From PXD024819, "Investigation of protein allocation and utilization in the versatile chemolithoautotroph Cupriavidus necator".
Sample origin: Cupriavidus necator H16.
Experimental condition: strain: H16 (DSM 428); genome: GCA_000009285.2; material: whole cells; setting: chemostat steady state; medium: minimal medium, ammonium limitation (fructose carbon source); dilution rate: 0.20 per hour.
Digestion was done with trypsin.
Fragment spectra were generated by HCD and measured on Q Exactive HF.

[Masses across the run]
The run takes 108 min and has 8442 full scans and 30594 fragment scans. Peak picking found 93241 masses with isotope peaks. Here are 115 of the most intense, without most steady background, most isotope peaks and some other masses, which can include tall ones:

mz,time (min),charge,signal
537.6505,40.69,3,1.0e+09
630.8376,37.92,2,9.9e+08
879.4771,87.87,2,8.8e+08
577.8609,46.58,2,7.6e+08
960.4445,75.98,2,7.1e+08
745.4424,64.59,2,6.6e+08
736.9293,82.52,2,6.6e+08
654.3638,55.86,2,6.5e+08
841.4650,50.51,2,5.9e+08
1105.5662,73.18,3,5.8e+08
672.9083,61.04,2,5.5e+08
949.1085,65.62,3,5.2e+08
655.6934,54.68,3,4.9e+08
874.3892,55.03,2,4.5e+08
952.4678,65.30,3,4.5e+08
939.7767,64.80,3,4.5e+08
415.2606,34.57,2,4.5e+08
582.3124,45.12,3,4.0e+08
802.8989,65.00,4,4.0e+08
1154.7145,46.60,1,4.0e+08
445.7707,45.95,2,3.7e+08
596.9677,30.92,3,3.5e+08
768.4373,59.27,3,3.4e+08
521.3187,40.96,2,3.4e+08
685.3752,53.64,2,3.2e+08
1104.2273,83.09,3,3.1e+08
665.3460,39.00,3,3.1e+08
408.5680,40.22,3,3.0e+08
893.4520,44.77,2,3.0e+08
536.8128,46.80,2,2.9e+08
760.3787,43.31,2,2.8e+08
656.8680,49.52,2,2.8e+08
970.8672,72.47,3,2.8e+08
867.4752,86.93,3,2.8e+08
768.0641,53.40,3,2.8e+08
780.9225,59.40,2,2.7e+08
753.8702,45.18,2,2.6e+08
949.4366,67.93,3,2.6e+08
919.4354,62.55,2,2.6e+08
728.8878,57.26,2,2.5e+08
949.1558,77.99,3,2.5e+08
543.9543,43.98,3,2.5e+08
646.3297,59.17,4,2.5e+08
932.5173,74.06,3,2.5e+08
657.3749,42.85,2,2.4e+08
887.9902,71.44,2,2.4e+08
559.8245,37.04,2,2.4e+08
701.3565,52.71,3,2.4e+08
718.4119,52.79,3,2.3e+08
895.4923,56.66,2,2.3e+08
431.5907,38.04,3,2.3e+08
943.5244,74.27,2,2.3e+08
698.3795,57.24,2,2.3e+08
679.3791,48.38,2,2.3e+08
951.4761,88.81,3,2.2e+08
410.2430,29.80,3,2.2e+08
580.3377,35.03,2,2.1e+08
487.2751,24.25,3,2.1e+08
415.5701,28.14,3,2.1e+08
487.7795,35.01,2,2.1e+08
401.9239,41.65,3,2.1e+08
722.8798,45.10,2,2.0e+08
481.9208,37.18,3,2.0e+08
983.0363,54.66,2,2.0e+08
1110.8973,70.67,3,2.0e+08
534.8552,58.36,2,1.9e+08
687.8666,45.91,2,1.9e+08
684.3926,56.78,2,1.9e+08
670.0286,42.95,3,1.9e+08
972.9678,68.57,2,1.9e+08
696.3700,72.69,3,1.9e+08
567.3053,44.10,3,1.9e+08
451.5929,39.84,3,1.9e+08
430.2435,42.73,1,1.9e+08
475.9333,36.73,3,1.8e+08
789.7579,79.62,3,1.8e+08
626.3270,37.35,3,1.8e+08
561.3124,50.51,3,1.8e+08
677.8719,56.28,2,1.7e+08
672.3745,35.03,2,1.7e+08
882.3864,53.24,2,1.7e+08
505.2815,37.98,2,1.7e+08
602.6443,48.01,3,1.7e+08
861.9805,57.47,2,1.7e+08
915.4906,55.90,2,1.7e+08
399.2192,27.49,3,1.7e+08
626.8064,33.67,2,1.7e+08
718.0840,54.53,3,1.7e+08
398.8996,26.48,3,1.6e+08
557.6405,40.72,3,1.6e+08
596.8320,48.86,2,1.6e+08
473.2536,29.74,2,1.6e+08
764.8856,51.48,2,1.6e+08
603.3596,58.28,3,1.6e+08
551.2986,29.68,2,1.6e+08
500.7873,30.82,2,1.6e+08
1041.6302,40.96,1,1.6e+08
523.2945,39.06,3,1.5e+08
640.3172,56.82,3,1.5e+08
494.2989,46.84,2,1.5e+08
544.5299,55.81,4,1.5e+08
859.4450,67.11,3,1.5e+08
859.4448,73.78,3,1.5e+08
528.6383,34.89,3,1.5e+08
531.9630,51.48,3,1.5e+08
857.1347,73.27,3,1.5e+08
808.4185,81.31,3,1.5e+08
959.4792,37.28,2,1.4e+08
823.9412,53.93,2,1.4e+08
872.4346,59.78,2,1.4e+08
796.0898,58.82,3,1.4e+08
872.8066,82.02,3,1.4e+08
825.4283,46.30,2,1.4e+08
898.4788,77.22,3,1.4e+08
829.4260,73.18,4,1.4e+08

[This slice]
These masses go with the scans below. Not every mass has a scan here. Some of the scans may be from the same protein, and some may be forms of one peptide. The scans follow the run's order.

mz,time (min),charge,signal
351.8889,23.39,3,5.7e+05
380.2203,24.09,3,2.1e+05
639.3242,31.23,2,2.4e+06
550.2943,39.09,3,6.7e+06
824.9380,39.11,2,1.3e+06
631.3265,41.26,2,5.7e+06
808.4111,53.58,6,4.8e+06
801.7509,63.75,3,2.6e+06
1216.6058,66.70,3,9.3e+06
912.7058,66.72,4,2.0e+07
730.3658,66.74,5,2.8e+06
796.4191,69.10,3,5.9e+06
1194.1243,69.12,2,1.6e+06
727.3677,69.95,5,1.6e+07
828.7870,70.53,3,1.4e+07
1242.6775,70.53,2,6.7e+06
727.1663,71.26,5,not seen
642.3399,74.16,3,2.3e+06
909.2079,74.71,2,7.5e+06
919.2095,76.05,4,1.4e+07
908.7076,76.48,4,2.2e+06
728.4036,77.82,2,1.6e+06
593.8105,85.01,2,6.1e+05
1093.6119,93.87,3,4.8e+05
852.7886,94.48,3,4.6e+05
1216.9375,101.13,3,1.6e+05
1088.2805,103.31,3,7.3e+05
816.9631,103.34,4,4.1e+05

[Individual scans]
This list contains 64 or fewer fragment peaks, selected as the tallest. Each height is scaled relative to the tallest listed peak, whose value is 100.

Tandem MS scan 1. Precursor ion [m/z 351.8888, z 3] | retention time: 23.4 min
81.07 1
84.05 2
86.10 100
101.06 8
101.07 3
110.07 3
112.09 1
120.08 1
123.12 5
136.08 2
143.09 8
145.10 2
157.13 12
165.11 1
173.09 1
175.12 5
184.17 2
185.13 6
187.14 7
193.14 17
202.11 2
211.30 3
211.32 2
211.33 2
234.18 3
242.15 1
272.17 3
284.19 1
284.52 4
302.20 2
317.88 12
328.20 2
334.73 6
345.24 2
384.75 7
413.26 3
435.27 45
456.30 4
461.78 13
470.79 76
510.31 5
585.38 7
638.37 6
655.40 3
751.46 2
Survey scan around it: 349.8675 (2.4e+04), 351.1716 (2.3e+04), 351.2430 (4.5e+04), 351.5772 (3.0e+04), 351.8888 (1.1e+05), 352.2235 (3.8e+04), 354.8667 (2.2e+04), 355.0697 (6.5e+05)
What each peak is: 175.12 -> y1, 272.17 -> y2, 655.40 -> y5, 328.20 -> y5²⁺, 384.75 -> y6²⁺, 435.27 -> y7²⁺, 470.79 -> y8²⁺, 185.13 -> b2, 510.31 -> y4-NH3, 638.37 -> y5-NH3, 751.46 -> y6-NH3, 461.78 -> y8-H2O²⁺, 157.13 -> a2, 145.10 -> int AT-CO, 173.09 -> int AT, 242.15 -> int LQ, 84.05 -> immonium Q-NH3, 86.10 -> immonium L/I, 101.07 -> immonium Q, 112.09 -> immonium R-NH3
Suggested sequence: IATLQVRPR
Estimated probability: 0.99

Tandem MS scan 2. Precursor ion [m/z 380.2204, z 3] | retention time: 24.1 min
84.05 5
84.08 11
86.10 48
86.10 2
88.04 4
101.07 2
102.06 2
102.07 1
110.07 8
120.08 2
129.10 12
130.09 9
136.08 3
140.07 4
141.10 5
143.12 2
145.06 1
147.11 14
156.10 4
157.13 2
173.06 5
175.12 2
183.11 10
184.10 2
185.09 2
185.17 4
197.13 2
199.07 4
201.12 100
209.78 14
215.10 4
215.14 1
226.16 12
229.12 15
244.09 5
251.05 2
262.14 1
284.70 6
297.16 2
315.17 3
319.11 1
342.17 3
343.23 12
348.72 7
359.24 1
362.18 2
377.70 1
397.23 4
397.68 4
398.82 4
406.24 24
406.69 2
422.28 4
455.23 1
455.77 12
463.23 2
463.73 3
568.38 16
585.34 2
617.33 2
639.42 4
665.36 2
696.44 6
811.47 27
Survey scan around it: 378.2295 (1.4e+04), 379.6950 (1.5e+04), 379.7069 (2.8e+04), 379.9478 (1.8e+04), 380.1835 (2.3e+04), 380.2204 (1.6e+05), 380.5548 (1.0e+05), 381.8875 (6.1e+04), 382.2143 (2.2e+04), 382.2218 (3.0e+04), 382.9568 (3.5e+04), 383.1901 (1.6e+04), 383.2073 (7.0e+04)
What each peak is: 147.11 -> y1, 343.23 -> y3, 568.38 -> y5, 284.70 -> y5²⁺, 639.42 -> y6, 696.44 -> y7, 348.72 -> y7²⁺, 811.47 -> y8, 406.24 -> y8²⁺, 455.77 -> y9²⁺, 229.12 -> b2, 129.10 -> y1-H2O, 130.09 -> y1-NH3, 397.23 -> y8-H2O²⁺, 88.04 -> a1, 201.12 -> a2, 145.06 -> int DG-CO, 173.06 -> int DG, 197.13 -> int PV, 215.10 -> int VD, 226.16 -> int PK, 244.09 -> int DGA, 422.28 -> int PKPV, 84.08 -> immonium K-NH3, 86.10 -> immonium L/I
Suggested sequence: DLVDGAPKPVK
Estimated probability: 0.99

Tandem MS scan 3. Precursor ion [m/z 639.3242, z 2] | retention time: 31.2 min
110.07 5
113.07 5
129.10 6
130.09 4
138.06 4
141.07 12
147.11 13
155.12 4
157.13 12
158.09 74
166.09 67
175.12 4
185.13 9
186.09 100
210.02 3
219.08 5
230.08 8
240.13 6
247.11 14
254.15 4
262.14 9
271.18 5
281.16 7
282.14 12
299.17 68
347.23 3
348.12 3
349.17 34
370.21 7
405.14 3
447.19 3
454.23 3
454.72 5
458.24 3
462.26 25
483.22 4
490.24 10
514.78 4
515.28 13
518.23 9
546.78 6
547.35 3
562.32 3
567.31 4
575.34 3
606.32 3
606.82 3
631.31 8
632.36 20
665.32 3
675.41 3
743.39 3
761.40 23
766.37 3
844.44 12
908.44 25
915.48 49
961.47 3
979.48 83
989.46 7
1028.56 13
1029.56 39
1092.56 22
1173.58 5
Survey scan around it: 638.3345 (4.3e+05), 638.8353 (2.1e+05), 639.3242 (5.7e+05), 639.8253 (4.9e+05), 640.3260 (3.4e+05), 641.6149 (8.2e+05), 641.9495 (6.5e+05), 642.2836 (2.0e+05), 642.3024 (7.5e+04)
What each peak is: 147.11 -> y1, 262.14 -> y2, 349.17 -> y3, 462.26 -> y4, 575.34 -> y5, 632.36 -> y6, 761.40 -> y7, 908.44 -> y8, 454.72 -> y8²⁺, 979.48 -> y9, 490.24 -> y9²⁺, 1092.56 -> y10, 546.78 -> y10²⁺, 186.09 -> b2, 299.17 -> b3, 370.21 -> b4, 129.10 -> y1-H2O, 130.09 -> y1-NH3, 743.39 -> y7-H2O, 844.44 -> y8-CH4SO, 915.48 -> y9-CH4SO, 961.47 -> y9-H2O, 458.24 -> y9-CH4SO²⁺, 1028.56 -> y10-CH4SO, 514.78 -> y10-CH4SO²⁺, 281.16 -> b3-H2O, 282.14 -> b3-NH3, 158.09 -> a2, 271.18 -> a3, 157.13 -> int AI-CO, 185.13 -> int AI, 219.08 -> int AM[Oxidation], 348.12 -> int AM[Oxidation]E, 405.14 -> int AM[Oxidation]EG, 447.19 -> int M[Oxidation]EGI
Suggested sequence: NAIAM[Oxidation]EGIISDK
Estimated probability: 0.99

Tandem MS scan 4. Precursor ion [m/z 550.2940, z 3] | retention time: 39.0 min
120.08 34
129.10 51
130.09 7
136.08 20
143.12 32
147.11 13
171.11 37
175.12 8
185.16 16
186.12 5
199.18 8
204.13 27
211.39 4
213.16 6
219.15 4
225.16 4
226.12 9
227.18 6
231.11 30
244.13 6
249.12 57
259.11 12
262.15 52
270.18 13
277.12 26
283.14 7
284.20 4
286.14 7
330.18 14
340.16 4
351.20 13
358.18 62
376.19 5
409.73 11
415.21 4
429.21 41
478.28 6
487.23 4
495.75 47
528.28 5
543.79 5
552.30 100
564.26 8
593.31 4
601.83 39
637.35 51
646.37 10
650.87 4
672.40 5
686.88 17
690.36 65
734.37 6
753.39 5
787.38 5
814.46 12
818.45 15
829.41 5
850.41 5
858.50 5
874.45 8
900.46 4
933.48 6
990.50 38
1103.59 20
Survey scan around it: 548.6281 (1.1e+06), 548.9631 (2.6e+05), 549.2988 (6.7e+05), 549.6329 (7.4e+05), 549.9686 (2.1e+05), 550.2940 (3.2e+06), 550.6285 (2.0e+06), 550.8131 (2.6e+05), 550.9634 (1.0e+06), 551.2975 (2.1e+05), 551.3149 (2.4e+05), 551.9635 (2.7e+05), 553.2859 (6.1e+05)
What each peak is: 147.11 -> y1, 204.13 -> y2, 351.20 -> y3, 593.31 -> y5, 690.36 -> y6, 818.45 -> y7, 409.73 -> y7²⁺, 933.48 -> y8, 990.50 -> y9, 495.75 -> y9²⁺, 1103.59 -> y10, 552.30 -> y10²⁺, 601.83 -> y11²⁺, 637.35 -> y12²⁺, 686.88 -> y13²⁺, 277.12 -> b2, 376.19 -> b3, 129.10 -> y1-H2O, 130.09 -> y1-NH3, 186.12 -> y2-H2O, 543.79 -> y10-NH3²⁺, 259.11 -> b2-H2O, 358.18 -> b3-H2O, 429.21 -> b4-H2O, 528.28 -> b5-H2O, 249.12 -> a2, 143.12 -> int VA-CO, 171.11 -> int VA, 185.16 -> int VL-CO, 213.16 -> int VL, 244.13 -> int DK, 270.18 -> int VAV, 284.20 -> int AVL, 286.14 -> int LGD, 340.16 -> int PNQ, 487.23 -> int PNQF, 120.08 -> immonium F
Suggested sequence: EFVAVLGDKPNQFGK
Estimated probability: 0.99

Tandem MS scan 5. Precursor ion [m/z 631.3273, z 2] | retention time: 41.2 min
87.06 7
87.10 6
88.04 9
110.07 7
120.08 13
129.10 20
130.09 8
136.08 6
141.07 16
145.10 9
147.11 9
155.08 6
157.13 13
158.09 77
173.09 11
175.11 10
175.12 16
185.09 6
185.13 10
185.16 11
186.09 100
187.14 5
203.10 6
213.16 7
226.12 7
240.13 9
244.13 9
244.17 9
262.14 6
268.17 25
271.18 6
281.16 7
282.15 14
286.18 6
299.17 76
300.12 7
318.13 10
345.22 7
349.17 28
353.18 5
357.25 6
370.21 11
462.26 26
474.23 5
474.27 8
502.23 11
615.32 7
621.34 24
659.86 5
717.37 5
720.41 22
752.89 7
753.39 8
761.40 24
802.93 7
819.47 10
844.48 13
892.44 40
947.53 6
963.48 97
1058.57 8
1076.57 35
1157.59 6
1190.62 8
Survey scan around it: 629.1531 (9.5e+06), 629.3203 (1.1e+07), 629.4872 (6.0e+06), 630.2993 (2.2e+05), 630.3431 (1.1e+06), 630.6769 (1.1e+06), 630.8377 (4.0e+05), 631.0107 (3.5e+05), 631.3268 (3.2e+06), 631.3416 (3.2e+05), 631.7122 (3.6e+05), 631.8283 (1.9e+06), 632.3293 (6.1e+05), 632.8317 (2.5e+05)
Compared with scan 3, this peptide measures about 15.99 Da lighter. The peaks in common include that scan's b2, b3, b4, y1, y2, y3, y4 and y7. Shifted by that mass: that scan's y8 to 892.44, y9 to 963.48, y10 to 1076.57.
What each peak is: 147.11 -> y1, 262.14 -> y2, 349.17 -> y3, 462.26 -> y4, 761.40 -> y7, 892.44 -> y8, 963.48 -> y9, 1076.57 -> y10, 186.09 -> b2, 299.17 -> b3, 370.21 -> b4, 129.10 -> y1-H2O, 130.09 -> y1-NH3, 244.13 -> y2-H2O, 281.16 -> b3-H2O, 282.15 -> b3-NH3, 353.18 -> b4-NH3, 87.06 -> a1, 158.09 -> a2, 271.18 -> a3, 157.13 -> int AI-CO, 185.13 -> int AI, 88.04 -> immonium D
Suggested sequence: NAIAMEGIISDK
Estimated probability: 0.99
Probably mixed in: ATLVADKNEQVVFEVAR (3+, m/z 630.34): 173.09 -> b2, 175.12 -> y1, 286.18 -> b3, 345.22 -> y3, 621.34 -> y5, 720.41 -> y6, 819.47 -> y7, 947.53 -> y8, 1190.62 -> y10

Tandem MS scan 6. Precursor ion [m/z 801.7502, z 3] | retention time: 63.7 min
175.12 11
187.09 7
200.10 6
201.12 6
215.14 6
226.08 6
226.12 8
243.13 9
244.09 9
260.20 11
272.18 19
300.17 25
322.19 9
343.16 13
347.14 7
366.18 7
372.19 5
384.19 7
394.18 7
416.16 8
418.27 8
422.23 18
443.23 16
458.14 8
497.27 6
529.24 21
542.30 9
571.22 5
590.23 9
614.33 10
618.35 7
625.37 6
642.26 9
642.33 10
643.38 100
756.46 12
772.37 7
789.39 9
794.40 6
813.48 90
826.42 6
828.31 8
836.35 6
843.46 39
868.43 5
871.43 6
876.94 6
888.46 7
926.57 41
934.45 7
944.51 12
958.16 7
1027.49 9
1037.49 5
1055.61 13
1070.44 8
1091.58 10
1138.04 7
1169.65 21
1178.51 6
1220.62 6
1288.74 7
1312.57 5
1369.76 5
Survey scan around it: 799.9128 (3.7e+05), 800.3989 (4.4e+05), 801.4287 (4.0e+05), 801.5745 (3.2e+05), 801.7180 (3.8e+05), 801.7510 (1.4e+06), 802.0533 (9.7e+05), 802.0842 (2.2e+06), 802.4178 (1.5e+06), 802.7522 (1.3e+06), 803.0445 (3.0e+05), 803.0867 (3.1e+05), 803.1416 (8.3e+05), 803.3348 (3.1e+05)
What each peak is: 260.20 -> y2, 418.27 -> y4, 643.38 -> y6, 322.19 -> y6²⁺, 756.46 -> y7, 813.48 -> y8, 926.57 -> y9, 1055.61 -> y10, 1169.65 -> y11, 300.17 -> b2, 529.24 -> b4, 642.33 -> b5, 789.39 -> b6, 888.46 -> b7, 201.12 -> y4-NH3²⁺, 625.37 -> y6-H2O, 772.37 -> b6-NH3, 871.43 -> b7-NH3, 272.18 -> a2, 614.33 -> a5, 200.10 -> int AQ, 215.14 -> int TI, 226.08 -> int NE-H2O, 226.12 -> int PQ, 243.13 -> int EI, 244.09 -> int NE, 343.16 -> int NDI, 347.14 -> int M[Oxidation]AQ, 384.19 -> int PQGT, 394.18 -> int FVM[Oxidation], 416.16 -> int WND, 497.27 -> int PQGTI
Suggested sequence: LWNDIFVM[Oxidation]AQNEIGLPQGTIK
Estimated probability: 0.99

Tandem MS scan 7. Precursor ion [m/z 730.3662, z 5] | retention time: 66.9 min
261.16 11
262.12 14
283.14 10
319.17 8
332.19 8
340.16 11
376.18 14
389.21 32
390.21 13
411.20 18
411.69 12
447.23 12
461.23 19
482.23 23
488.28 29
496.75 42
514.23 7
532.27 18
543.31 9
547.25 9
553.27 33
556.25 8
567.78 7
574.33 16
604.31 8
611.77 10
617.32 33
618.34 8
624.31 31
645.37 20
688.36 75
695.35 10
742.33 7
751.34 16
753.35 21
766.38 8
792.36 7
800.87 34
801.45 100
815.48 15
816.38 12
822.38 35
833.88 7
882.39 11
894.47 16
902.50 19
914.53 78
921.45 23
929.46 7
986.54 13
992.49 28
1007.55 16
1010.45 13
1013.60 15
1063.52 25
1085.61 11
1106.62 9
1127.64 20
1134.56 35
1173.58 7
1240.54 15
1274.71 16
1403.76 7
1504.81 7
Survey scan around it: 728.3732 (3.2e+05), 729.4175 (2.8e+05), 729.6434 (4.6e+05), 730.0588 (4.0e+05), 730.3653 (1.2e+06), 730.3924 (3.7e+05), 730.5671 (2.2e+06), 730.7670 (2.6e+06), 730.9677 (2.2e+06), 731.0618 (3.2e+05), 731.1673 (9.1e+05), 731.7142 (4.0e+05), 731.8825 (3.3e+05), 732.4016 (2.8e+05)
What each peak is: 261.16 -> y2, 332.19 -> y3, 389.21 -> y4, 488.28 -> y5, 617.32 -> y6, 688.36 -> y7, 801.45 -> y8, 914.53 -> y9, 1013.60 -> y10, 1127.64 -> y11, 1274.71 -> y12, 1403.76 -> y13, 1504.81 -> y14, 604.31 -> b7, 751.34 -> b8, 822.38 -> b9, 921.45 -> b10, 992.49 -> b11, 1063.52 -> b12, 1134.56 -> b13, 262.12 -> int FN, 283.14 -> int PGAG, 340.16 -> int PGAGG, 411.20 -> int PGAGGA
Suggested sequence: FGVSAAAM[Oxidation]AVAAAPGAGGAAAAEEQTEFNVILAEVGANK
Estimated probability: 0.99

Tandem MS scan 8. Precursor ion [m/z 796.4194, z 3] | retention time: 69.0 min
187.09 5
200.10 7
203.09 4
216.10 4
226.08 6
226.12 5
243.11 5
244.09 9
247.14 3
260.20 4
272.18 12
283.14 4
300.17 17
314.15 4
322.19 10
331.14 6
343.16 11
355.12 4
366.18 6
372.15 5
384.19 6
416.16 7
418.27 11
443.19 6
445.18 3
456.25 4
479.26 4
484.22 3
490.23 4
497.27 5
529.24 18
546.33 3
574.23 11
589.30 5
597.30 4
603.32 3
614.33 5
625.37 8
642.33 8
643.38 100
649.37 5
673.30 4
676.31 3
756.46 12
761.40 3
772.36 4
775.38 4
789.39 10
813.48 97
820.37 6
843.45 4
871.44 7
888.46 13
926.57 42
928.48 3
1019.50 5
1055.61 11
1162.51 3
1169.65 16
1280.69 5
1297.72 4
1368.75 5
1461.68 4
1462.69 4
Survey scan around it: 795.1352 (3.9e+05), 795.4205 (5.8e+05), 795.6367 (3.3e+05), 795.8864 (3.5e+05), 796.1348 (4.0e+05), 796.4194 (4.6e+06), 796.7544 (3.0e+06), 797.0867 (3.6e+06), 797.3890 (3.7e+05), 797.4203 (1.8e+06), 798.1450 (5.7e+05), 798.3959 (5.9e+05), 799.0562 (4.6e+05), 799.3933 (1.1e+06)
Compared with scan 6, the neutral mass is about 15.99 Da lighter. Recurring here: that scan's y4, y6, y6²⁺, y7, y8, y9, y10 and y11.
What each peak is: 260.20 -> y2, 418.27 -> y4, 546.33 -> y5, 643.38 -> y6, 322.19 -> y6²⁺, 756.46 -> y7, 813.48 -> y8, 926.57 -> y9, 1055.61 -> y10, 1169.65 -> y11, 1297.72 -> y12, 1368.75 -> y13, 300.17 -> b2, 529.24 -> b4, 642.33 -> b5, 789.39 -> b6, 888.46 -> b7, 1019.50 -> b8, 1461.68 -> b12, 625.37 -> y6-H2O, 1280.69 -> y12-NH3, 772.36 -> b6-NH3, 871.44 -> b7-NH3, 272.18 -> a2, 614.33 -> a5, 761.40 -> a6, 200.10 -> int AQ, 203.09 -> int MA, 216.10 -> int NE-CO, 226.08 -> int NE-H2O, 226.12 -> int PQ, 243.11 -> int QN, 244.09 -> int NE, 247.14 -> int FV, 283.14 -> int PQG, 314.15 -> int AQN, 331.14 -> int MAQ, 343.16 -> int NDI, 372.15 -> int QNE, 384.19 -> int PQGT, 416.16 -> int WND, 443.19 -> int AQNE, 445.18 -> int MAQN, 490.23 -> int NDIF, 497.27 -> int PQGTI, 1462.69 -> b12+i
Suggested sequence: LWNDIFVMAQNEIGLPQGTIK
Estimated probability: 0.99

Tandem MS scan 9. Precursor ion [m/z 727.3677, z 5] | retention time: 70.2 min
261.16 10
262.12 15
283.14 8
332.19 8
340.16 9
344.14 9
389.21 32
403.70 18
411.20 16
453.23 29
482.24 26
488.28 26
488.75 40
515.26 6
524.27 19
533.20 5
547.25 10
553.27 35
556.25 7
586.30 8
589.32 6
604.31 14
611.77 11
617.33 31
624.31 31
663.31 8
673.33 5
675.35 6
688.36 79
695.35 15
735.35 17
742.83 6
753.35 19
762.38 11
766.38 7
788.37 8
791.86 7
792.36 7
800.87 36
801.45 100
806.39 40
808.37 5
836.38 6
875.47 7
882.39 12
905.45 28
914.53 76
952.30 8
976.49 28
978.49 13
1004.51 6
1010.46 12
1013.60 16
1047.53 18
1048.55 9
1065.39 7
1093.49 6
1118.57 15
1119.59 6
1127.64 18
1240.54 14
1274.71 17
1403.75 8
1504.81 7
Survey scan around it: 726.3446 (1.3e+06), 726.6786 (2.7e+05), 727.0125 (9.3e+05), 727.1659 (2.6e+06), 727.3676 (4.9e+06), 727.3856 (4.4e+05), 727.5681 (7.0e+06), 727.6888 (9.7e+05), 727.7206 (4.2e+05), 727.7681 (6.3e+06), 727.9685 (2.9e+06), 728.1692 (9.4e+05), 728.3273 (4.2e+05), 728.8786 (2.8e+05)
What each peak is: 261.16 -> y2, 332.19 -> y3, 389.21 -> y4, 488.28 -> y5, 617.33 -> y6, 688.36 -> y7, 801.45 -> y8, 914.53 -> y9, 1013.60 -> y10, 1127.64 -> y11, 1274.71 -> y12, 1403.75 -> y13, 1504.81 -> y14, 604.31 -> b7, 735.35 -> b8, 806.39 -> b9, 905.45 -> b10, 976.49 -> b11, 1047.53 -> b12, 1118.57 -> b13, 515.26 -> b6-H2O, 586.30 -> b7-H2O, 788.37 -> b9-H2O, 262.12 -> int FN, 283.14 -> int PGAG, 340.16 -> int PGAGG, 411.20 -> int PGAGGA
Suggested sequence: FGVSAAAMAVAAAPGAGGAAAAEEQTEFNVILAEVGANK picked at isotope +1
Estimated probability: 0.99

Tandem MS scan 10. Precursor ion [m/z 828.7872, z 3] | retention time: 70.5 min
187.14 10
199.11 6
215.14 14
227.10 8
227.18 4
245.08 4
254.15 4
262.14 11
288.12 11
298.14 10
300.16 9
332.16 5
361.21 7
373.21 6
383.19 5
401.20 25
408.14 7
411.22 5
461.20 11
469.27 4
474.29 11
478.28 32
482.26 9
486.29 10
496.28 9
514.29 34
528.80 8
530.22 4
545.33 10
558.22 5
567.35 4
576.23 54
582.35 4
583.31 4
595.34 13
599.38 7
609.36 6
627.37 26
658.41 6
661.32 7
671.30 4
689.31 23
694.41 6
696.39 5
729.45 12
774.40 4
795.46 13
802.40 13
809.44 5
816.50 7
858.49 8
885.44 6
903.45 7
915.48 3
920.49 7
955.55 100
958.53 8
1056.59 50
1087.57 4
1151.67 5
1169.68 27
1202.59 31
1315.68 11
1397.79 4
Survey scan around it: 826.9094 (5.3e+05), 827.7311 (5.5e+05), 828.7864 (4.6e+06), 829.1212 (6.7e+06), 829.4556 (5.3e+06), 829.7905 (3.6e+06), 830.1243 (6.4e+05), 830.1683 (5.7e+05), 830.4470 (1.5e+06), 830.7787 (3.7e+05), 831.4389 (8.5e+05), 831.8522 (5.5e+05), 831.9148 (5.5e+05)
What each peak is: 262.14 -> y2, 361.21 -> y3, 474.29 -> y4, 545.33 -> y5, 658.41 -> y6, 729.45 -> y7, 858.49 -> y8, 955.55 -> y9, 478.28 -> y9²⁺, 1056.59 -> y10, 528.80 -> y10²⁺, 1169.68 -> y11, 1397.79 -> y13, 215.14 -> b2, 401.20 -> b4, 514.29 -> b5, 627.37 -> b6, 795.46 -> b8, 958.53 -> b9, 1087.57 -> b10, 1202.59 -> b11, 1315.68 -> b12, 1151.67 -> y11-H2O, 920.49 -> y17-H2O²⁺, 254.15 -> b3-H2O, 383.19 -> b4-H2O, 496.28 -> b5-H2O, 609.36 -> b6-H2O, 187.14 -> a2, 373.21 -> a4, 486.29 -> a5, 599.38 -> a6, 199.11 -> int TP, 227.10 -> int PE, 227.18 -> int IL, 245.08 -> int ED, 288.12 -> int TGE, 298.14 -> int PEA, 300.16 -> int GEI, 332.16 -> int PAY, 408.14 -> int YED, 411.22 -> int PEAL, 461.20 -> int PAYE, 482.26 -> int PEALA, 576.23 -> int PAYED, 595.34 -> int PEALAL, 689.31 -> int PAYEDI
Suggested sequence: ITGEILPAYEDILTPEALALVDK
Estimated probability: 0.99

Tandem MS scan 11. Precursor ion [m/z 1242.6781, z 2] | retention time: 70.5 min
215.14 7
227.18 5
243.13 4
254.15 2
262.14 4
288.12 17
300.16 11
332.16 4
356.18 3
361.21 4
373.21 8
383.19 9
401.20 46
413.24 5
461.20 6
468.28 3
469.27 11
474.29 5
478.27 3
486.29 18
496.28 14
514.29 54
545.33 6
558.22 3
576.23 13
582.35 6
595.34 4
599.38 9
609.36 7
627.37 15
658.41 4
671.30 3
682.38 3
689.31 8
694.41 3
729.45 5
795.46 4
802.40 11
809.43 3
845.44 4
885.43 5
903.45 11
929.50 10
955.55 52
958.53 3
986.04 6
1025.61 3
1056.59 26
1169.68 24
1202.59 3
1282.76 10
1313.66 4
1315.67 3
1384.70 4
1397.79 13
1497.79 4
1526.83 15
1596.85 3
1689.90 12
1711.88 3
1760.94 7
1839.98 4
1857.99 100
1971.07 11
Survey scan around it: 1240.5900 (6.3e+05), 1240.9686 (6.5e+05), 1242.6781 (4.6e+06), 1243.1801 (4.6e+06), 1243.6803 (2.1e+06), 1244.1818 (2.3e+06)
The same neutral mass as scan 10, at another charge and at about the same time. Shared peaks include scan 10's y4, y5, y6, y7, y9, y10, y11 and y13.
What each peak is: 262.14 -> y2, 361.21 -> y3, 474.29 -> y4, 545.33 -> y5, 658.41 -> y6, 729.45 -> y7, 955.55 -> y9, 1056.59 -> y10, 1169.68 -> y11, 1282.76 -> y12, 1397.79 -> y13, 1526.83 -> y14, 1689.90 -> y15, 1760.94 -> y16, 1857.99 -> y17, 929.50 -> y17²⁺, 1971.07 -> y18, 986.04 -> y18²⁺, 215.14 -> b2, 401.20 -> b4, 514.29 -> b5, 627.37 -> b6, 795.46 -> b8, 958.53 -> b9, 1202.59 -> b11, 1315.67 -> b12, 1839.98 -> y17-H2O, 254.15 -> b3-H2O, 383.19 -> b4-H2O, 496.28 -> b5-H2O, 609.36 -> b6-H2O, 373.21 -> a4, 486.29 -> a5, 599.38 -> a6, 227.18 -> int IL, 243.13 -> int EI, 288.12 -> int TGE, 300.16 -> int GEI, 332.16 -> int PAY, 413.24 -> int GEIL, 461.20 -> int PAYE, 576.23 -> int PAYED, 595.34 -> int PEALAL, 689.31 -> int PAYEDI
Suggested sequence: ITGEILPAYEDILTPEALALVDK
Estimated probability: 0.99

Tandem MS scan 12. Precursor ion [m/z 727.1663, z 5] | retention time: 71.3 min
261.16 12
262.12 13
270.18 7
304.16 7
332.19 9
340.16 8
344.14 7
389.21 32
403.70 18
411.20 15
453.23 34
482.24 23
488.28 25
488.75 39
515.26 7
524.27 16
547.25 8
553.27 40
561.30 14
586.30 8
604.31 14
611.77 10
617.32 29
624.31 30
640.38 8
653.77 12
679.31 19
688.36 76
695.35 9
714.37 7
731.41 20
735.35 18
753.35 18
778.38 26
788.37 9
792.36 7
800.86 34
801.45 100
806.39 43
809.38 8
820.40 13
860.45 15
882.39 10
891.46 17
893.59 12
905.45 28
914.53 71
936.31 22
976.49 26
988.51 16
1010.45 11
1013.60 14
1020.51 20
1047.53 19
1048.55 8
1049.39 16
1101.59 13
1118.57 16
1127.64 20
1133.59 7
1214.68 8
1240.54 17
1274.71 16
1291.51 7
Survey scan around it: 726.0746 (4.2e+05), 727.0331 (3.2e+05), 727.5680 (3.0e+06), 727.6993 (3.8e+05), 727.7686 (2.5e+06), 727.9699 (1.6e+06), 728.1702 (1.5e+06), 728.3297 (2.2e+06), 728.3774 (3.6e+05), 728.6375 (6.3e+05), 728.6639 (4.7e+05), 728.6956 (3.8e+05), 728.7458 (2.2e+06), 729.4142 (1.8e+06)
Against scan 7, this peptide measures about 16.00 Da lighter. The peaks in common include that scan's y5, y6, y7, y8, y9, y10, y11 and y12. Shifted by that mass: scan 7's b8 to 735.35, b9 to 806.39, b10 to 905.45, b11 to 976.49, b12 to 1047.53.
What each peak is: 261.16 -> y2, 332.19 -> y3, 389.21 -> y4, 488.28 -> y5, 617.32 -> y6, 688.36 -> y7, 801.45 -> y8, 914.53 -> y9, 1013.60 -> y10, 1127.64 -> y11, 1274.71 -> y12, 304.16 -> b3, 604.31 -> b7, 735.35 -> b8, 806.39 -> b9, 905.45 -> b10, 976.49 -> b11, 1047.53 -> b12, 1118.57 -> b13, 515.26 -> b6-H2O, 586.30 -> b7-H2O, 788.37 -> b9-H2O, 262.12 -> int FN, 340.16 -> int PGAGG, 411.20 -> int PGAGGA
Suggested sequence: FGVSAAAMAVAAAPGAGGAAAAEEQTEFNVILAEVGANK
Estimated probability: 0.99
Probably mixed in: C[Carbamidomethyl]DMVDDAELLELVEM[Oxidation]EVR (3+, m/z 728.00): 679.31 -> y5, 778.38 -> y6, 891.46 -> y7, 936.31 -> b8, 1020.51 -> y8, 1049.39 -> b9, 1133.59 -> y9, 1291.51 -> b11

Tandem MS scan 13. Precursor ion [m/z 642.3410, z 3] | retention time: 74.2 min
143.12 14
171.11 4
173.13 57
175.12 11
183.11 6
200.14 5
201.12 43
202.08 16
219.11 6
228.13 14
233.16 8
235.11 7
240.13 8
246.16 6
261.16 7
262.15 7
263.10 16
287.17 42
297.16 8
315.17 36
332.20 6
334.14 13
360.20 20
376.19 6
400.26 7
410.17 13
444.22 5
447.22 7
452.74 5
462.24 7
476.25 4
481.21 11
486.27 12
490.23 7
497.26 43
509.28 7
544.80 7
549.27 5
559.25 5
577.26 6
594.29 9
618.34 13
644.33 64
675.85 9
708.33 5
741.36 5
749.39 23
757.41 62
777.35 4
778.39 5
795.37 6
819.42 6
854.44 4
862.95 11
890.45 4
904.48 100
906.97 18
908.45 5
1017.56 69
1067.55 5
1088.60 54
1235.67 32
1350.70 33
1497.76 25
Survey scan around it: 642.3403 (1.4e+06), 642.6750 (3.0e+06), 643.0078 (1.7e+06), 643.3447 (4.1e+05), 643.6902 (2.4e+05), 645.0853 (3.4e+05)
What each peak is: 175.12 -> y1, 246.16 -> y2, 360.20 -> y3, 497.26 -> y4, 644.33 -> y5, 757.41 -> y6, 904.48 -> y7, 452.74 -> y7²⁺, 1017.56 -> y8, 509.28 -> y8²⁺, 1088.60 -> y9, 544.80 -> y9²⁺, 1235.67 -> y10, 618.34 -> y10²⁺, 1350.70 -> y11, 675.85 -> y11²⁺, 1497.76 -> y12, 749.39 -> y12²⁺, 862.95 -> y15²⁺, 201.12 -> b2, 315.17 -> b4, 908.45 -> b9, 444.22 -> y7-NH3²⁺, 854.44 -> y15-NH3²⁺, 183.11 -> b2-H2O, 240.13 -> b3-H2O, 297.16 -> b4-H2O, 890.45 -> b9-H2O, 173.13 -> a2, 287.17 -> a4, 143.12 -> int GI-CO, 171.11 -> int GI, 202.08 -> int SGG, 219.11 -> int FA, 228.13 -> int GGI, 233.16 -> int IF-CO, 235.11 -> int FD-CO, 261.16 -> int IF, 263.10 -> int FD, 332.20 -> int FAL, 334.14 -> int DFA, 376.19 -> int IFD, 410.17 -> int FDF, 447.22 -> int DFAL, 481.21 -> int FDFA
Suggested sequence: ISGGIFDFALFLFHNAR
Estimated probability: 0.99

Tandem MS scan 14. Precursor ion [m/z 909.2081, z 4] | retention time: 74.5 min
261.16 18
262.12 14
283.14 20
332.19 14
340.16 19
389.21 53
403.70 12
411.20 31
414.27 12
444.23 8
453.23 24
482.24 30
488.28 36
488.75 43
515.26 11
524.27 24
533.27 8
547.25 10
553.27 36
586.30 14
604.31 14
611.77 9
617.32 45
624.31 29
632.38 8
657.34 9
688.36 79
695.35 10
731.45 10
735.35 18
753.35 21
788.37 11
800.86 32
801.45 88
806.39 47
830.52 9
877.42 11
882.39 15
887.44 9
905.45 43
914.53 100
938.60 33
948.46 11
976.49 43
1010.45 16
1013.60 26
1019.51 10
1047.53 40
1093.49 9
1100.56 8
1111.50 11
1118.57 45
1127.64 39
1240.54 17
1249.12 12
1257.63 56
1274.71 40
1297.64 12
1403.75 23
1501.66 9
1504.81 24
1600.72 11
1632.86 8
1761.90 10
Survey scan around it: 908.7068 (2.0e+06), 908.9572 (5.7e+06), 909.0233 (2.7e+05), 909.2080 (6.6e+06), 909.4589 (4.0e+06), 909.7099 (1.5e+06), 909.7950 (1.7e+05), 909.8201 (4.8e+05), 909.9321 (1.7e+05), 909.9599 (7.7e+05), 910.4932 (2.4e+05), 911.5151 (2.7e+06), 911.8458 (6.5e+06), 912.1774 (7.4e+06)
What each peak is: none
Suggested sequence: unknown
Some peaks fit a peptide that may have been co-isolated: FGVSAAAMAVAAAPGAGGAAAAEEQTEFNVILAEVGANK (4+, m/z 908.71): 261.16 -> y2, 332.19 -> y3, 389.21 -> y4, 488.28 -> y5, 533.27 -> b6, 604.31 -> b7, 617.32 -> y6, 688.36 -> y7, 735.35 -> b8, 801.45 -> y8, 806.39 -> b9, 905.45 -> b10, 914.53 -> y9, 976.49 -> b11, 1013.60 -> y10, 1047.53 -> b12, 1118.57 -> b13, 1127.64 -> y11, 1274.71 -> y12, 1403.75 -> y13, 1504.81 -> y14, 1632.86 -> y15, 1761.90 -> y16

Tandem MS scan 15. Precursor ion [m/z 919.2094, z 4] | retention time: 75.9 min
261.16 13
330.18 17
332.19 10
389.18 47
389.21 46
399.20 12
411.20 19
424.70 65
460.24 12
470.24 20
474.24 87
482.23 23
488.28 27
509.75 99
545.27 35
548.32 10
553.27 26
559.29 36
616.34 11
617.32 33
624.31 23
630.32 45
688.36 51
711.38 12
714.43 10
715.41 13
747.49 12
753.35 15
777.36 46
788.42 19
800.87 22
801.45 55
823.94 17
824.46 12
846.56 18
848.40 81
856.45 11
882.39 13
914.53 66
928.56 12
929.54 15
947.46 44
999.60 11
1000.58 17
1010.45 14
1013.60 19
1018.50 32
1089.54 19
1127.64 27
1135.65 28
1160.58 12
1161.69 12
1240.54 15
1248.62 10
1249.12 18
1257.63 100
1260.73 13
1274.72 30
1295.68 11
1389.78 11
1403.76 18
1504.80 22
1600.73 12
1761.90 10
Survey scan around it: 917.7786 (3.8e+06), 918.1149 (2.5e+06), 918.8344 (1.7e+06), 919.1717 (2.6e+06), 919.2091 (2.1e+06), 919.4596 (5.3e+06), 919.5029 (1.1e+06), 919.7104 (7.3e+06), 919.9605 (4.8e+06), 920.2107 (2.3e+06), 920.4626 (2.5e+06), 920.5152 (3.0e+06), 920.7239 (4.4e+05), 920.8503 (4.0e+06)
Against scan 7, this peptide measures about 26.01 Da heavier. The peaks in common include scan 7's y7, y8, y9, y10, y11, y12, y13 and y14. Shifted by that mass: scan 7's b7 to 630.32, b8 to 777.36, b9 to 848.40, b10 to 947.46, b11 to 1018.50.
What each peak is: 261.16 -> y2, 332.19 -> y3, 389.21 -> y4, 488.28 -> y5, 617.32 -> y6, 688.36 -> y7, 801.45 -> y8, 914.53 -> y9, 1013.60 -> y10, 1127.64 -> y11, 1274.72 -> y12, 1403.76 -> y13, 1504.80 -> y14, 1761.90 -> y16, 330.18 -> b3, 559.29 -> b6, 630.32 -> b7, 777.36 -> b8, 848.40 -> b9, 947.46 -> b10, 1018.50 -> b11, 1089.54 -> b12, 1160.58 -> b13, 1257.63 -> b14, 1248.62 -> y26-H2O²⁺, 1249.12 -> y26-NH3²⁺, 399.20 -> b4-H2O, 470.24 -> b5-H2O, 389.18 -> int AM[Oxidation]AV, 411.20 -> int PGAGGA
Suggested sequence: [Delta:H(2)C(2)]-FGVSAAAM[Oxidation]AVAAAPGAGGAAAAEEQTEFNVILAEVGANK
Estimated probability: 0.75

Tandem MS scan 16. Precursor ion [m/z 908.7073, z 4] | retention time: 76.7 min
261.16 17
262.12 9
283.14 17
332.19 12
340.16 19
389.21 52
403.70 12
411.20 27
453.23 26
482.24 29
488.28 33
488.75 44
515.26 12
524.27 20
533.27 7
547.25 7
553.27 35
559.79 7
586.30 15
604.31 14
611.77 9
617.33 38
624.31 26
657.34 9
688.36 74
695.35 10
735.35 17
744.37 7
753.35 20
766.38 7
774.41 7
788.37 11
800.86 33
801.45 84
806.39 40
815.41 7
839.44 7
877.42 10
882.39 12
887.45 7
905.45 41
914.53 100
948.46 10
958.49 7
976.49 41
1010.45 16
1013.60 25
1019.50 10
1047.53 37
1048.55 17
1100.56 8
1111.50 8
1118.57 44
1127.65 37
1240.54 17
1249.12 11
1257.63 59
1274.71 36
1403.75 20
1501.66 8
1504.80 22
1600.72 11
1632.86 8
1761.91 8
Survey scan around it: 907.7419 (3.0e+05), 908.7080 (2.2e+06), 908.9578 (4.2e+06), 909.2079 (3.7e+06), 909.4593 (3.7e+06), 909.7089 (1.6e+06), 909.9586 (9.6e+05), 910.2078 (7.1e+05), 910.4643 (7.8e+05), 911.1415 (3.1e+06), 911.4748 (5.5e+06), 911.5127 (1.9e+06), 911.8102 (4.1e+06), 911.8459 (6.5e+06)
Same neutral mass as scan 12, in a different charge state, but 5 min later. Recurring here: scan 12's y5, y6, y7, y8, y9, y10, y11 and y12.
What each peak is: 261.16 -> y2, 332.19 -> y3, 389.21 -> y4, 488.28 -> y5, 617.33 -> y6, 688.36 -> y7, 801.45 -> y8, 914.53 -> y9, 1013.60 -> y10, 1127.65 -> y11, 1274.71 -> y12, 1403.75 -> y13, 1504.80 -> y14, 1632.86 -> y15, 1761.91 -> y16, 1257.63 -> y26²⁺, 533.27 -> b6, 604.31 -> b7, 735.35 -> b8, 806.39 -> b9, 905.45 -> b10, 976.49 -> b11, 1047.53 -> b12, 1118.57 -> b13, 1249.12 -> y26-NH3²⁺, 515.26 -> b6-H2O, 586.30 -> b7-H2O, 788.37 -> b9-H2O, 887.45 -> b10-H2O, 958.49 -> b11-H2O, 1100.56 -> b13-H2O, 262.12 -> int FN, 283.14 -> int PGAG, 340.16 -> int PGAGG, 411.20 -> int PGAGGA
Suggested sequence: FGVSAAAMAVAAAPGAGGAAAAEEQTEFNVILAEVGANK
Estimated probability: 0.99

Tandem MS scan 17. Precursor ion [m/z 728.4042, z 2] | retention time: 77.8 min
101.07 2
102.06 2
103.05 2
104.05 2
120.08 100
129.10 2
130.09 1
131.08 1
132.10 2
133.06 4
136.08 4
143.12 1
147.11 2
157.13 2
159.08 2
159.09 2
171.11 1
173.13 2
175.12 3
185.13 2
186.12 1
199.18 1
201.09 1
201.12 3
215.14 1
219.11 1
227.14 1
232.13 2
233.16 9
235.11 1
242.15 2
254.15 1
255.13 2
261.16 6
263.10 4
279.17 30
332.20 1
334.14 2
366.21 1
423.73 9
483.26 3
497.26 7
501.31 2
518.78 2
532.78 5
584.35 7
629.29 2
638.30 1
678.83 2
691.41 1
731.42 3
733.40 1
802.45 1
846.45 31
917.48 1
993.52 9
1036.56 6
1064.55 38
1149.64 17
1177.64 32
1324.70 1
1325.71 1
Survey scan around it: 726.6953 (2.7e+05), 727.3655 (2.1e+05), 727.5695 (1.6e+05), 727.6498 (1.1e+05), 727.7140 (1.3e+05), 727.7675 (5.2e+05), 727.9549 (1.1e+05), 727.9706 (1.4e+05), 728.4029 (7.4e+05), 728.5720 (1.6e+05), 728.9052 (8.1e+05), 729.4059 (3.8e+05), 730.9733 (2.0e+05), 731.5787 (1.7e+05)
What each peak is: 132.10 -> y1, 279.17 -> y2, 584.35 -> b6, 731.42 -> b7, 366.21 -> b7²⁺, 846.45 -> b8, 423.73 -> b8²⁺, 993.52 -> b9, 497.26 -> b9²⁺, 1064.55 -> b10, 532.78 -> b10²⁺, 1177.64 -> b11, 1324.70 -> b12, 261.16 -> y2-H2O, 1036.56 -> a10, 1149.64 -> a11, 143.12 -> int GI-CO, 157.13 -> int AL-CO, 171.11 -> int GI, 173.13 -> int IS-CO, 185.13 -> int AL, 201.12 -> int IS, 219.11 -> int FA, 235.11 -> int FD-CO, 263.10 -> int FD, 332.20 -> int FAL, 334.14 -> int DFA, 120.08 -> immonium F, 1325.71 -> b12+i
Suggested sequence: RISGGIFDFALFL
Estimated probability: 0.99

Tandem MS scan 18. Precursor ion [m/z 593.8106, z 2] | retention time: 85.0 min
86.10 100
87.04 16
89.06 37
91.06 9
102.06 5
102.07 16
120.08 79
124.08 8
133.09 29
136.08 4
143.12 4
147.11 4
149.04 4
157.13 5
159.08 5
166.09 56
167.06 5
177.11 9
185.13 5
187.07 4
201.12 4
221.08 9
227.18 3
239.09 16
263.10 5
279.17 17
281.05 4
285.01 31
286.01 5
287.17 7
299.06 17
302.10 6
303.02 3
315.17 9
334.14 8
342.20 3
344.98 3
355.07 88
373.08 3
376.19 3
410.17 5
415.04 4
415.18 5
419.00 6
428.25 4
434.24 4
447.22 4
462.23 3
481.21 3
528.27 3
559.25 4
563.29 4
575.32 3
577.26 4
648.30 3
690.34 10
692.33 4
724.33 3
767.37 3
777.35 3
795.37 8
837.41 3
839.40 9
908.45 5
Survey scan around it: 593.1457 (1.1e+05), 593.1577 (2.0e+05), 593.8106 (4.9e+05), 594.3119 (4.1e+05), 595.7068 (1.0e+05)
Relative to scan 13, this peptide measures about 738.39 Da lighter. Shared peaks include that scan's b2, b4 and b9. Moved by the same mass: scan 13's y7 to 166.09 (y1 here), y8 to 279.17 (y2 here).
What each peak is: 166.09 -> y1, 279.17 -> y2, 201.12 -> b2, 315.17 -> b4, 428.25 -> b5, 575.32 -> b6, 690.34 -> b7, 837.41 -> b8, 908.45 -> b9, 287.17 -> a4, 334.14 -> int DFA, 376.19 -> int IFD, 410.17 -> int FDF, 447.22 -> int DFAL, 481.21 -> int FDFA, 86.10 -> immonium L/I, 120.08 -> immonium F
Suggested sequence: ISGGIFDFALF
Estimated probability: 0.99

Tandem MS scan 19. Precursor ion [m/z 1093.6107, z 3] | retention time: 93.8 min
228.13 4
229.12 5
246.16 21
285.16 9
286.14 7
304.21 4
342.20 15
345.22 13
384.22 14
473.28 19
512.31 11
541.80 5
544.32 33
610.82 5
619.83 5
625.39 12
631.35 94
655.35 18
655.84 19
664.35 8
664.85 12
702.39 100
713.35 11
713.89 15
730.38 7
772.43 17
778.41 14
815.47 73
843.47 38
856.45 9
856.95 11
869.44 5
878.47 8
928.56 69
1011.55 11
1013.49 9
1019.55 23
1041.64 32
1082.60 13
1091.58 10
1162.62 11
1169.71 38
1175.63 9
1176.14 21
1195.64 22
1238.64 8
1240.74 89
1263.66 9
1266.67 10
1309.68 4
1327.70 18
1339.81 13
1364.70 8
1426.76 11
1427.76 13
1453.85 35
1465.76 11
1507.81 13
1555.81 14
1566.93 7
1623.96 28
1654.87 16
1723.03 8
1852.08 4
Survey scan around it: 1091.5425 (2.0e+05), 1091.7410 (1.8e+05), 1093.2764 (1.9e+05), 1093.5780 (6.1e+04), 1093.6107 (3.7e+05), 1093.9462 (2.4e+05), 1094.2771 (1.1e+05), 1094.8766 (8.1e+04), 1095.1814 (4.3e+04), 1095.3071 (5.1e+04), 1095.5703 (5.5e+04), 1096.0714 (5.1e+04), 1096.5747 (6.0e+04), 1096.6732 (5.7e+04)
What each peak is: 246.16 -> y2, 345.22 -> y3, 473.28 -> y4, 544.32 -> y5, 631.35 -> y6, 702.39 -> y7, 815.47 -> y8, 928.56 -> y9, 1041.64 -> y10, 1169.71 -> y11, 1240.74 -> y12, 1339.81 -> y13, 1453.85 -> y14, 1566.93 -> y15, 1623.96 -> y16, 1723.03 -> y17, 1852.08 -> y18, 342.20 -> b3, 512.31 -> b5, 625.39 -> b6, 772.43 -> b7, 843.47 -> b8, 1011.55 -> b10, 1082.60 -> b11, 1327.70 -> b14, 1426.76 -> b15, 1555.81 -> b16, 1654.87 -> b17, 1238.64 -> b13-H2O, 1309.68 -> b14-H2O, 228.13 -> int LN, 229.12 -> int LD, 285.16 -> int GLN, 286.14 -> int DLG, 384.22 -> int VGLN, 1427.76 -> b15+i
Suggested sequence: LLDLGLM[Oxidation]APAASSAVEVGLNVAQLLLASAQVAR picked at isotope +1
Estimated probability: 0.99

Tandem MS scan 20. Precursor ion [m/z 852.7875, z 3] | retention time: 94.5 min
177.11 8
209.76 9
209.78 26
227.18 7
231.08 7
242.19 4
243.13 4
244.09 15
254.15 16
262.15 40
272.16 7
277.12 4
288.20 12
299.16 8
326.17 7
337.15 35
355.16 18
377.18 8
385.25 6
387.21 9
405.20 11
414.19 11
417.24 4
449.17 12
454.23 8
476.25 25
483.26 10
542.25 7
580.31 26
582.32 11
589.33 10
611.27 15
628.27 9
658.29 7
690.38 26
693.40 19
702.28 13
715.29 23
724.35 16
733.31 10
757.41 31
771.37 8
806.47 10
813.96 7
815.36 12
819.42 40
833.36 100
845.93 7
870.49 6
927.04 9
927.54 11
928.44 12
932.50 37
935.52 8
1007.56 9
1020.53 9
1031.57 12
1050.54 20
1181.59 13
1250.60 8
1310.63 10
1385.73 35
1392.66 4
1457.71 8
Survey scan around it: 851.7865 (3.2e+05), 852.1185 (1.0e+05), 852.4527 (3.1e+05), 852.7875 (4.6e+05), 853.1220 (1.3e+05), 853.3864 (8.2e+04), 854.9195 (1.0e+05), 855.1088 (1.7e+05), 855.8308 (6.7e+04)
What each peak is: 288.20 -> y2, 417.24 -> y3, 580.31 -> y4, 693.40 -> y5, 806.47 -> y6, 935.52 -> y7, 1050.54 -> y8, 1181.59 -> y9, 1310.63 -> y10, 1457.71 -> y11, 272.16 -> b3, 385.25 -> b4, 254.15 -> b3-H2O
Suggested sequence: ATVLIETILAAFEMDEILYELR picked at isotope +3
Estimated probability: 0.90

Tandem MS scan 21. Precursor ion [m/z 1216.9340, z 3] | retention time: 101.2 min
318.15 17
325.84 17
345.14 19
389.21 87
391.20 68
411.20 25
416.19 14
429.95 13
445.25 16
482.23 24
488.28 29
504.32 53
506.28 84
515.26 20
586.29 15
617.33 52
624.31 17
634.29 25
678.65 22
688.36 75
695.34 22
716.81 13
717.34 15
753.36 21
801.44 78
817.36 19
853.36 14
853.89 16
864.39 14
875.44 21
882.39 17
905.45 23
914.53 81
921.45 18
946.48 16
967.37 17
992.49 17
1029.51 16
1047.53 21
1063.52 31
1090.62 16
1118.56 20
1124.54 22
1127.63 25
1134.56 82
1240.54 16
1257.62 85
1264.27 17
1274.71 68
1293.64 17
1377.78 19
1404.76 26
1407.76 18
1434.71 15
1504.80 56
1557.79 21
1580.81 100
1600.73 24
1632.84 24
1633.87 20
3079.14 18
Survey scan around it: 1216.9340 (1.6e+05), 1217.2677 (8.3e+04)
What each peak is: 389.21 -> y4, 488.28 -> y5, 617.33 -> y6, 688.36 -> y7, 801.44 -> y8, 914.53 -> y9, 1127.63 -> y11, 1274.71 -> y12, 1504.80 -> y14, 1632.84 -> y15, 1257.62 -> y26²⁺, 391.20 -> b4, 921.45 -> b10, 992.49 -> b11, 1063.52 -> b12, 1134.56 -> b13, 515.26 -> b6-H2O, 586.29 -> b7-H2O, 318.15 -> int M[Oxidation]AV, 411.20 -> int PGAGGA
Suggested sequence: FGVSAAAM[Oxidation]AVAAAPGAGGAAAAEEQTEFNVILAEVGANK picked at isotope +1
Estimated probability: 0.55
Not ruled out: FGVSAAAM[Oxidation]AVAAAPGAGGAAAAEEQ[Deamidated]TEFNVILAEVGANK, probability 0.15

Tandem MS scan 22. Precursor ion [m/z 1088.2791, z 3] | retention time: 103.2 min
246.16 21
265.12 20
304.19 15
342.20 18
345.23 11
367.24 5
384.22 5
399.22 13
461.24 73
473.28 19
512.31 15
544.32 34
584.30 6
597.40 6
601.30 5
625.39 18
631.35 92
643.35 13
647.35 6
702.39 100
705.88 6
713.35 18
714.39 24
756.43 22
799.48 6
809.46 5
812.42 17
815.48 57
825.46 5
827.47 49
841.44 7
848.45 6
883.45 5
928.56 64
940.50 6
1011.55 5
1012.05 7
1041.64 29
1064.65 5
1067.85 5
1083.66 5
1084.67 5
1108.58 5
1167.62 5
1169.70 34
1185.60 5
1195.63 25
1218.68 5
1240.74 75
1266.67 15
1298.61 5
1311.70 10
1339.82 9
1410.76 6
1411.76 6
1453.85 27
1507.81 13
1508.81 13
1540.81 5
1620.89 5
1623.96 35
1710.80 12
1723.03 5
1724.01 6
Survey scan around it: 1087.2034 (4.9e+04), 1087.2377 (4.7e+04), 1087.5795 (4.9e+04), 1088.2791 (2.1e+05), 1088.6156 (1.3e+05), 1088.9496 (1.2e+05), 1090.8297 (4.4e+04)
What each peak is: 246.16 -> y2, 345.23 -> y3, 473.28 -> y4, 544.32 -> y5, 631.35 -> y6, 702.39 -> y7, 815.48 -> y8, 928.56 -> y9, 1041.64 -> y10, 1169.70 -> y11, 1240.74 -> y12, 1339.82 -> y13, 1453.85 -> y14, 1623.96 -> y16, 1723.03 -> y17, 342.20 -> b3, 512.31 -> b5, 625.39 -> b6, 756.43 -> b7, 827.47 -> b8, 1311.70 -> b14, 1410.76 -> b15, 809.46 -> b8-H2O, 597.40 -> a6, 799.48 -> a8, 384.22 -> int VGLN, 399.22 -> int LDLG, 1411.76 -> b15+i
Suggested sequence: LLDLGLMAPAASSAVEVGLNVAQLLLASAQVAR picked at isotope +1
Estimated probability: 0.99

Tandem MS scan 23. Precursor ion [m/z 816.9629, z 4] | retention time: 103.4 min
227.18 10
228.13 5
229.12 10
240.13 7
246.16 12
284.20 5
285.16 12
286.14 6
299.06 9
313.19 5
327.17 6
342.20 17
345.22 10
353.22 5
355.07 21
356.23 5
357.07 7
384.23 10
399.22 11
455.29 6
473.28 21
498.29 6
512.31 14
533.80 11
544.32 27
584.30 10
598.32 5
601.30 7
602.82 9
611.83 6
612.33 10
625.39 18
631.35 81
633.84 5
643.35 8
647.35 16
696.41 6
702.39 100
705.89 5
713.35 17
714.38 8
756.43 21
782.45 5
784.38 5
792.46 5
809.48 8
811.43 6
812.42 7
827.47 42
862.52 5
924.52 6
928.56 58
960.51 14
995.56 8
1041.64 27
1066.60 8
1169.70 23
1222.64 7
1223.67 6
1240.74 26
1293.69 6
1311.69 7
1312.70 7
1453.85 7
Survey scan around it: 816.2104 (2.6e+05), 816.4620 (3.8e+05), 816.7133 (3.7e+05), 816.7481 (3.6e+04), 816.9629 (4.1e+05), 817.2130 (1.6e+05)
What each peak is: 246.16 -> y2, 345.22 -> y3, 473.28 -> y4, 544.32 -> y5, 631.35 -> y6, 702.39 -> y7, 928.56 -> y9, 1041.64 -> y10, 1169.70 -> y11, 1240.74 -> y12, 1453.85 -> y14, 227.18 -> b2, 342.20 -> b3, 455.29 -> b4, 512.31 -> b5, 625.39 -> b6, 756.43 -> b7, 827.47 -> b8, 924.52 -> b9, 995.56 -> b10, 1066.60 -> b11, 1311.69 -> b14, 1222.64 -> b13-H2O, 1293.69 -> b14-H2O, 228.13 -> int LN, 229.12 -> int LD, 240.13 -> int APA, 284.20 -> int LGL, 285.16 -> int GLN, 286.14 -> int DLG, 313.19 -> int AQL, 327.17 -> int PAAS, 384.23 -> int VGLN, 399.22 -> int LDLG, 1312.70 -> b14+i
Suggested sequence: LLDLGLMAPAASSAVEVGLNVAQLLLASAQVAR picked at isotope +3
Estimated probability: 0.99

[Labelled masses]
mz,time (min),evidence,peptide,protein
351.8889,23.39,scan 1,IATLQVRPR,aceB
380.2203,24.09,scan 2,DLVDGAPKPVK,rplL
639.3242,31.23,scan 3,NAIAM[Oxidation]EGIISDK,aceB
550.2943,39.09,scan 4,EFVAVLGDKPNQFGK,aceB
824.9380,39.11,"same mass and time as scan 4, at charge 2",EFVAVLGDKPNQFGK,aceB
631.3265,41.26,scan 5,NAIAMEGIISDK,aceB
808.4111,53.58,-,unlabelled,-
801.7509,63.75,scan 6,LWNDIFVM[Oxidation]AQNEIGLPQGTIK,aceB
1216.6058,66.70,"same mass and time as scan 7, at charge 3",FGVSAAAM[Oxidation]AVAAAPGAGGAAAAEEQTEFNVILAEVGANK,rplL
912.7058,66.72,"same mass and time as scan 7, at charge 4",FGVSAAAM[Oxidation]AVAAAPGAGGAAAAEEQTEFNVILAEVGANK,rplL
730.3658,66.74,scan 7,FGVSAAAM[Oxidation]AVAAAPGAGGAAAAEEQTEFNVILAEVGANK,rplL
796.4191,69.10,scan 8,LWNDIFVMAQNEIGLPQGTIK,aceB
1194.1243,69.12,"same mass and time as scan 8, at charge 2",LWNDIFVMAQNEIGLPQGTIK,aceB
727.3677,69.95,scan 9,FGVSAAAMAVAAAPGAGGAAAAEEQTEFNVILAEVGANK picked at isotope +1,rplL
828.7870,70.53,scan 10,ITGEILPAYEDILTPEALALVDK,aceB
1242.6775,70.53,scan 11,ITGEILPAYEDILTPEALALVDK,aceB
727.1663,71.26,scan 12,FGVSAAAMAVAAAPGAGGAAAAEEQTEFNVILAEVGANK,rplL
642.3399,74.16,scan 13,ISGGIFDFALFLFHNAR,aceB
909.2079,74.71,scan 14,unlabelled,-
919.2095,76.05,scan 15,[Delta:H(2)C(2)]-FGVSAAAM[Oxidation]AVAAAPGAGGAAAAEEQTEFNVILAEVGANK (uncertain),"rplL, if the peptide is right"
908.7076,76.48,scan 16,FGVSAAAMAVAAAPGAGGAAAAEEQTEFNVILAEVGANK,rplL
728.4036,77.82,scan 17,RISGGIFDFALFL,aceB
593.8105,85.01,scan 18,ISGGIFDFALF,aceB
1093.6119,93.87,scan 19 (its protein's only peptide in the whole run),LLDLGLM[Oxidation]APAASSAVEVGLNVAQLLLASAQVAR picked at isotope +1,DUF2134 domain-containing protein (Q0K4T1) (rests on one peptide)
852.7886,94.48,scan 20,ATVLIETILAAFEMDEILYELR picked at isotope +3,aceB
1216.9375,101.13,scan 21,FGVSAAAM[Oxidation]AVAAAPGAGGAAAAEEQTEFNVILAEVGANK picked at isotope +1 (uncertain),"rplL, if the peptide is right"
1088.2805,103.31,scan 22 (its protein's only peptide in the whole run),LLDLGLMAPAASSAVEVGLNVAQLLLASAQVAR picked at isotope +1,DUF2134 domain-containing protein (Q0K4T1) (rests on one peptide)
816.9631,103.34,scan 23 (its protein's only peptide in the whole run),LLDLGLMAPAASSAVEVGLNVAQLLLASAQVAR picked at isotope +3,DUF2134 domain-containing protein (Q0K4T1) (rests on one peptide)

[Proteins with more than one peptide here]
- Scans 1, 3, 4, 5, 6, 8, 10, 11, 13, 17, 18 and 20: 9 peptides of Malate synthase (aceB, Q0K9K7). These scans cover residues 11-33, 157-165, 180-197, 221-263, 340-351 and 376-390 of its 528 residues.
- Scans 2, 7, 9, 12 and 16: 2 peptides of Large ribosomal subunit protein bL12 (rplL, Q0K605). These scans cover residues 31-69 and 89-99 of its 124 residues. Scans 15 and 21 may belong here too.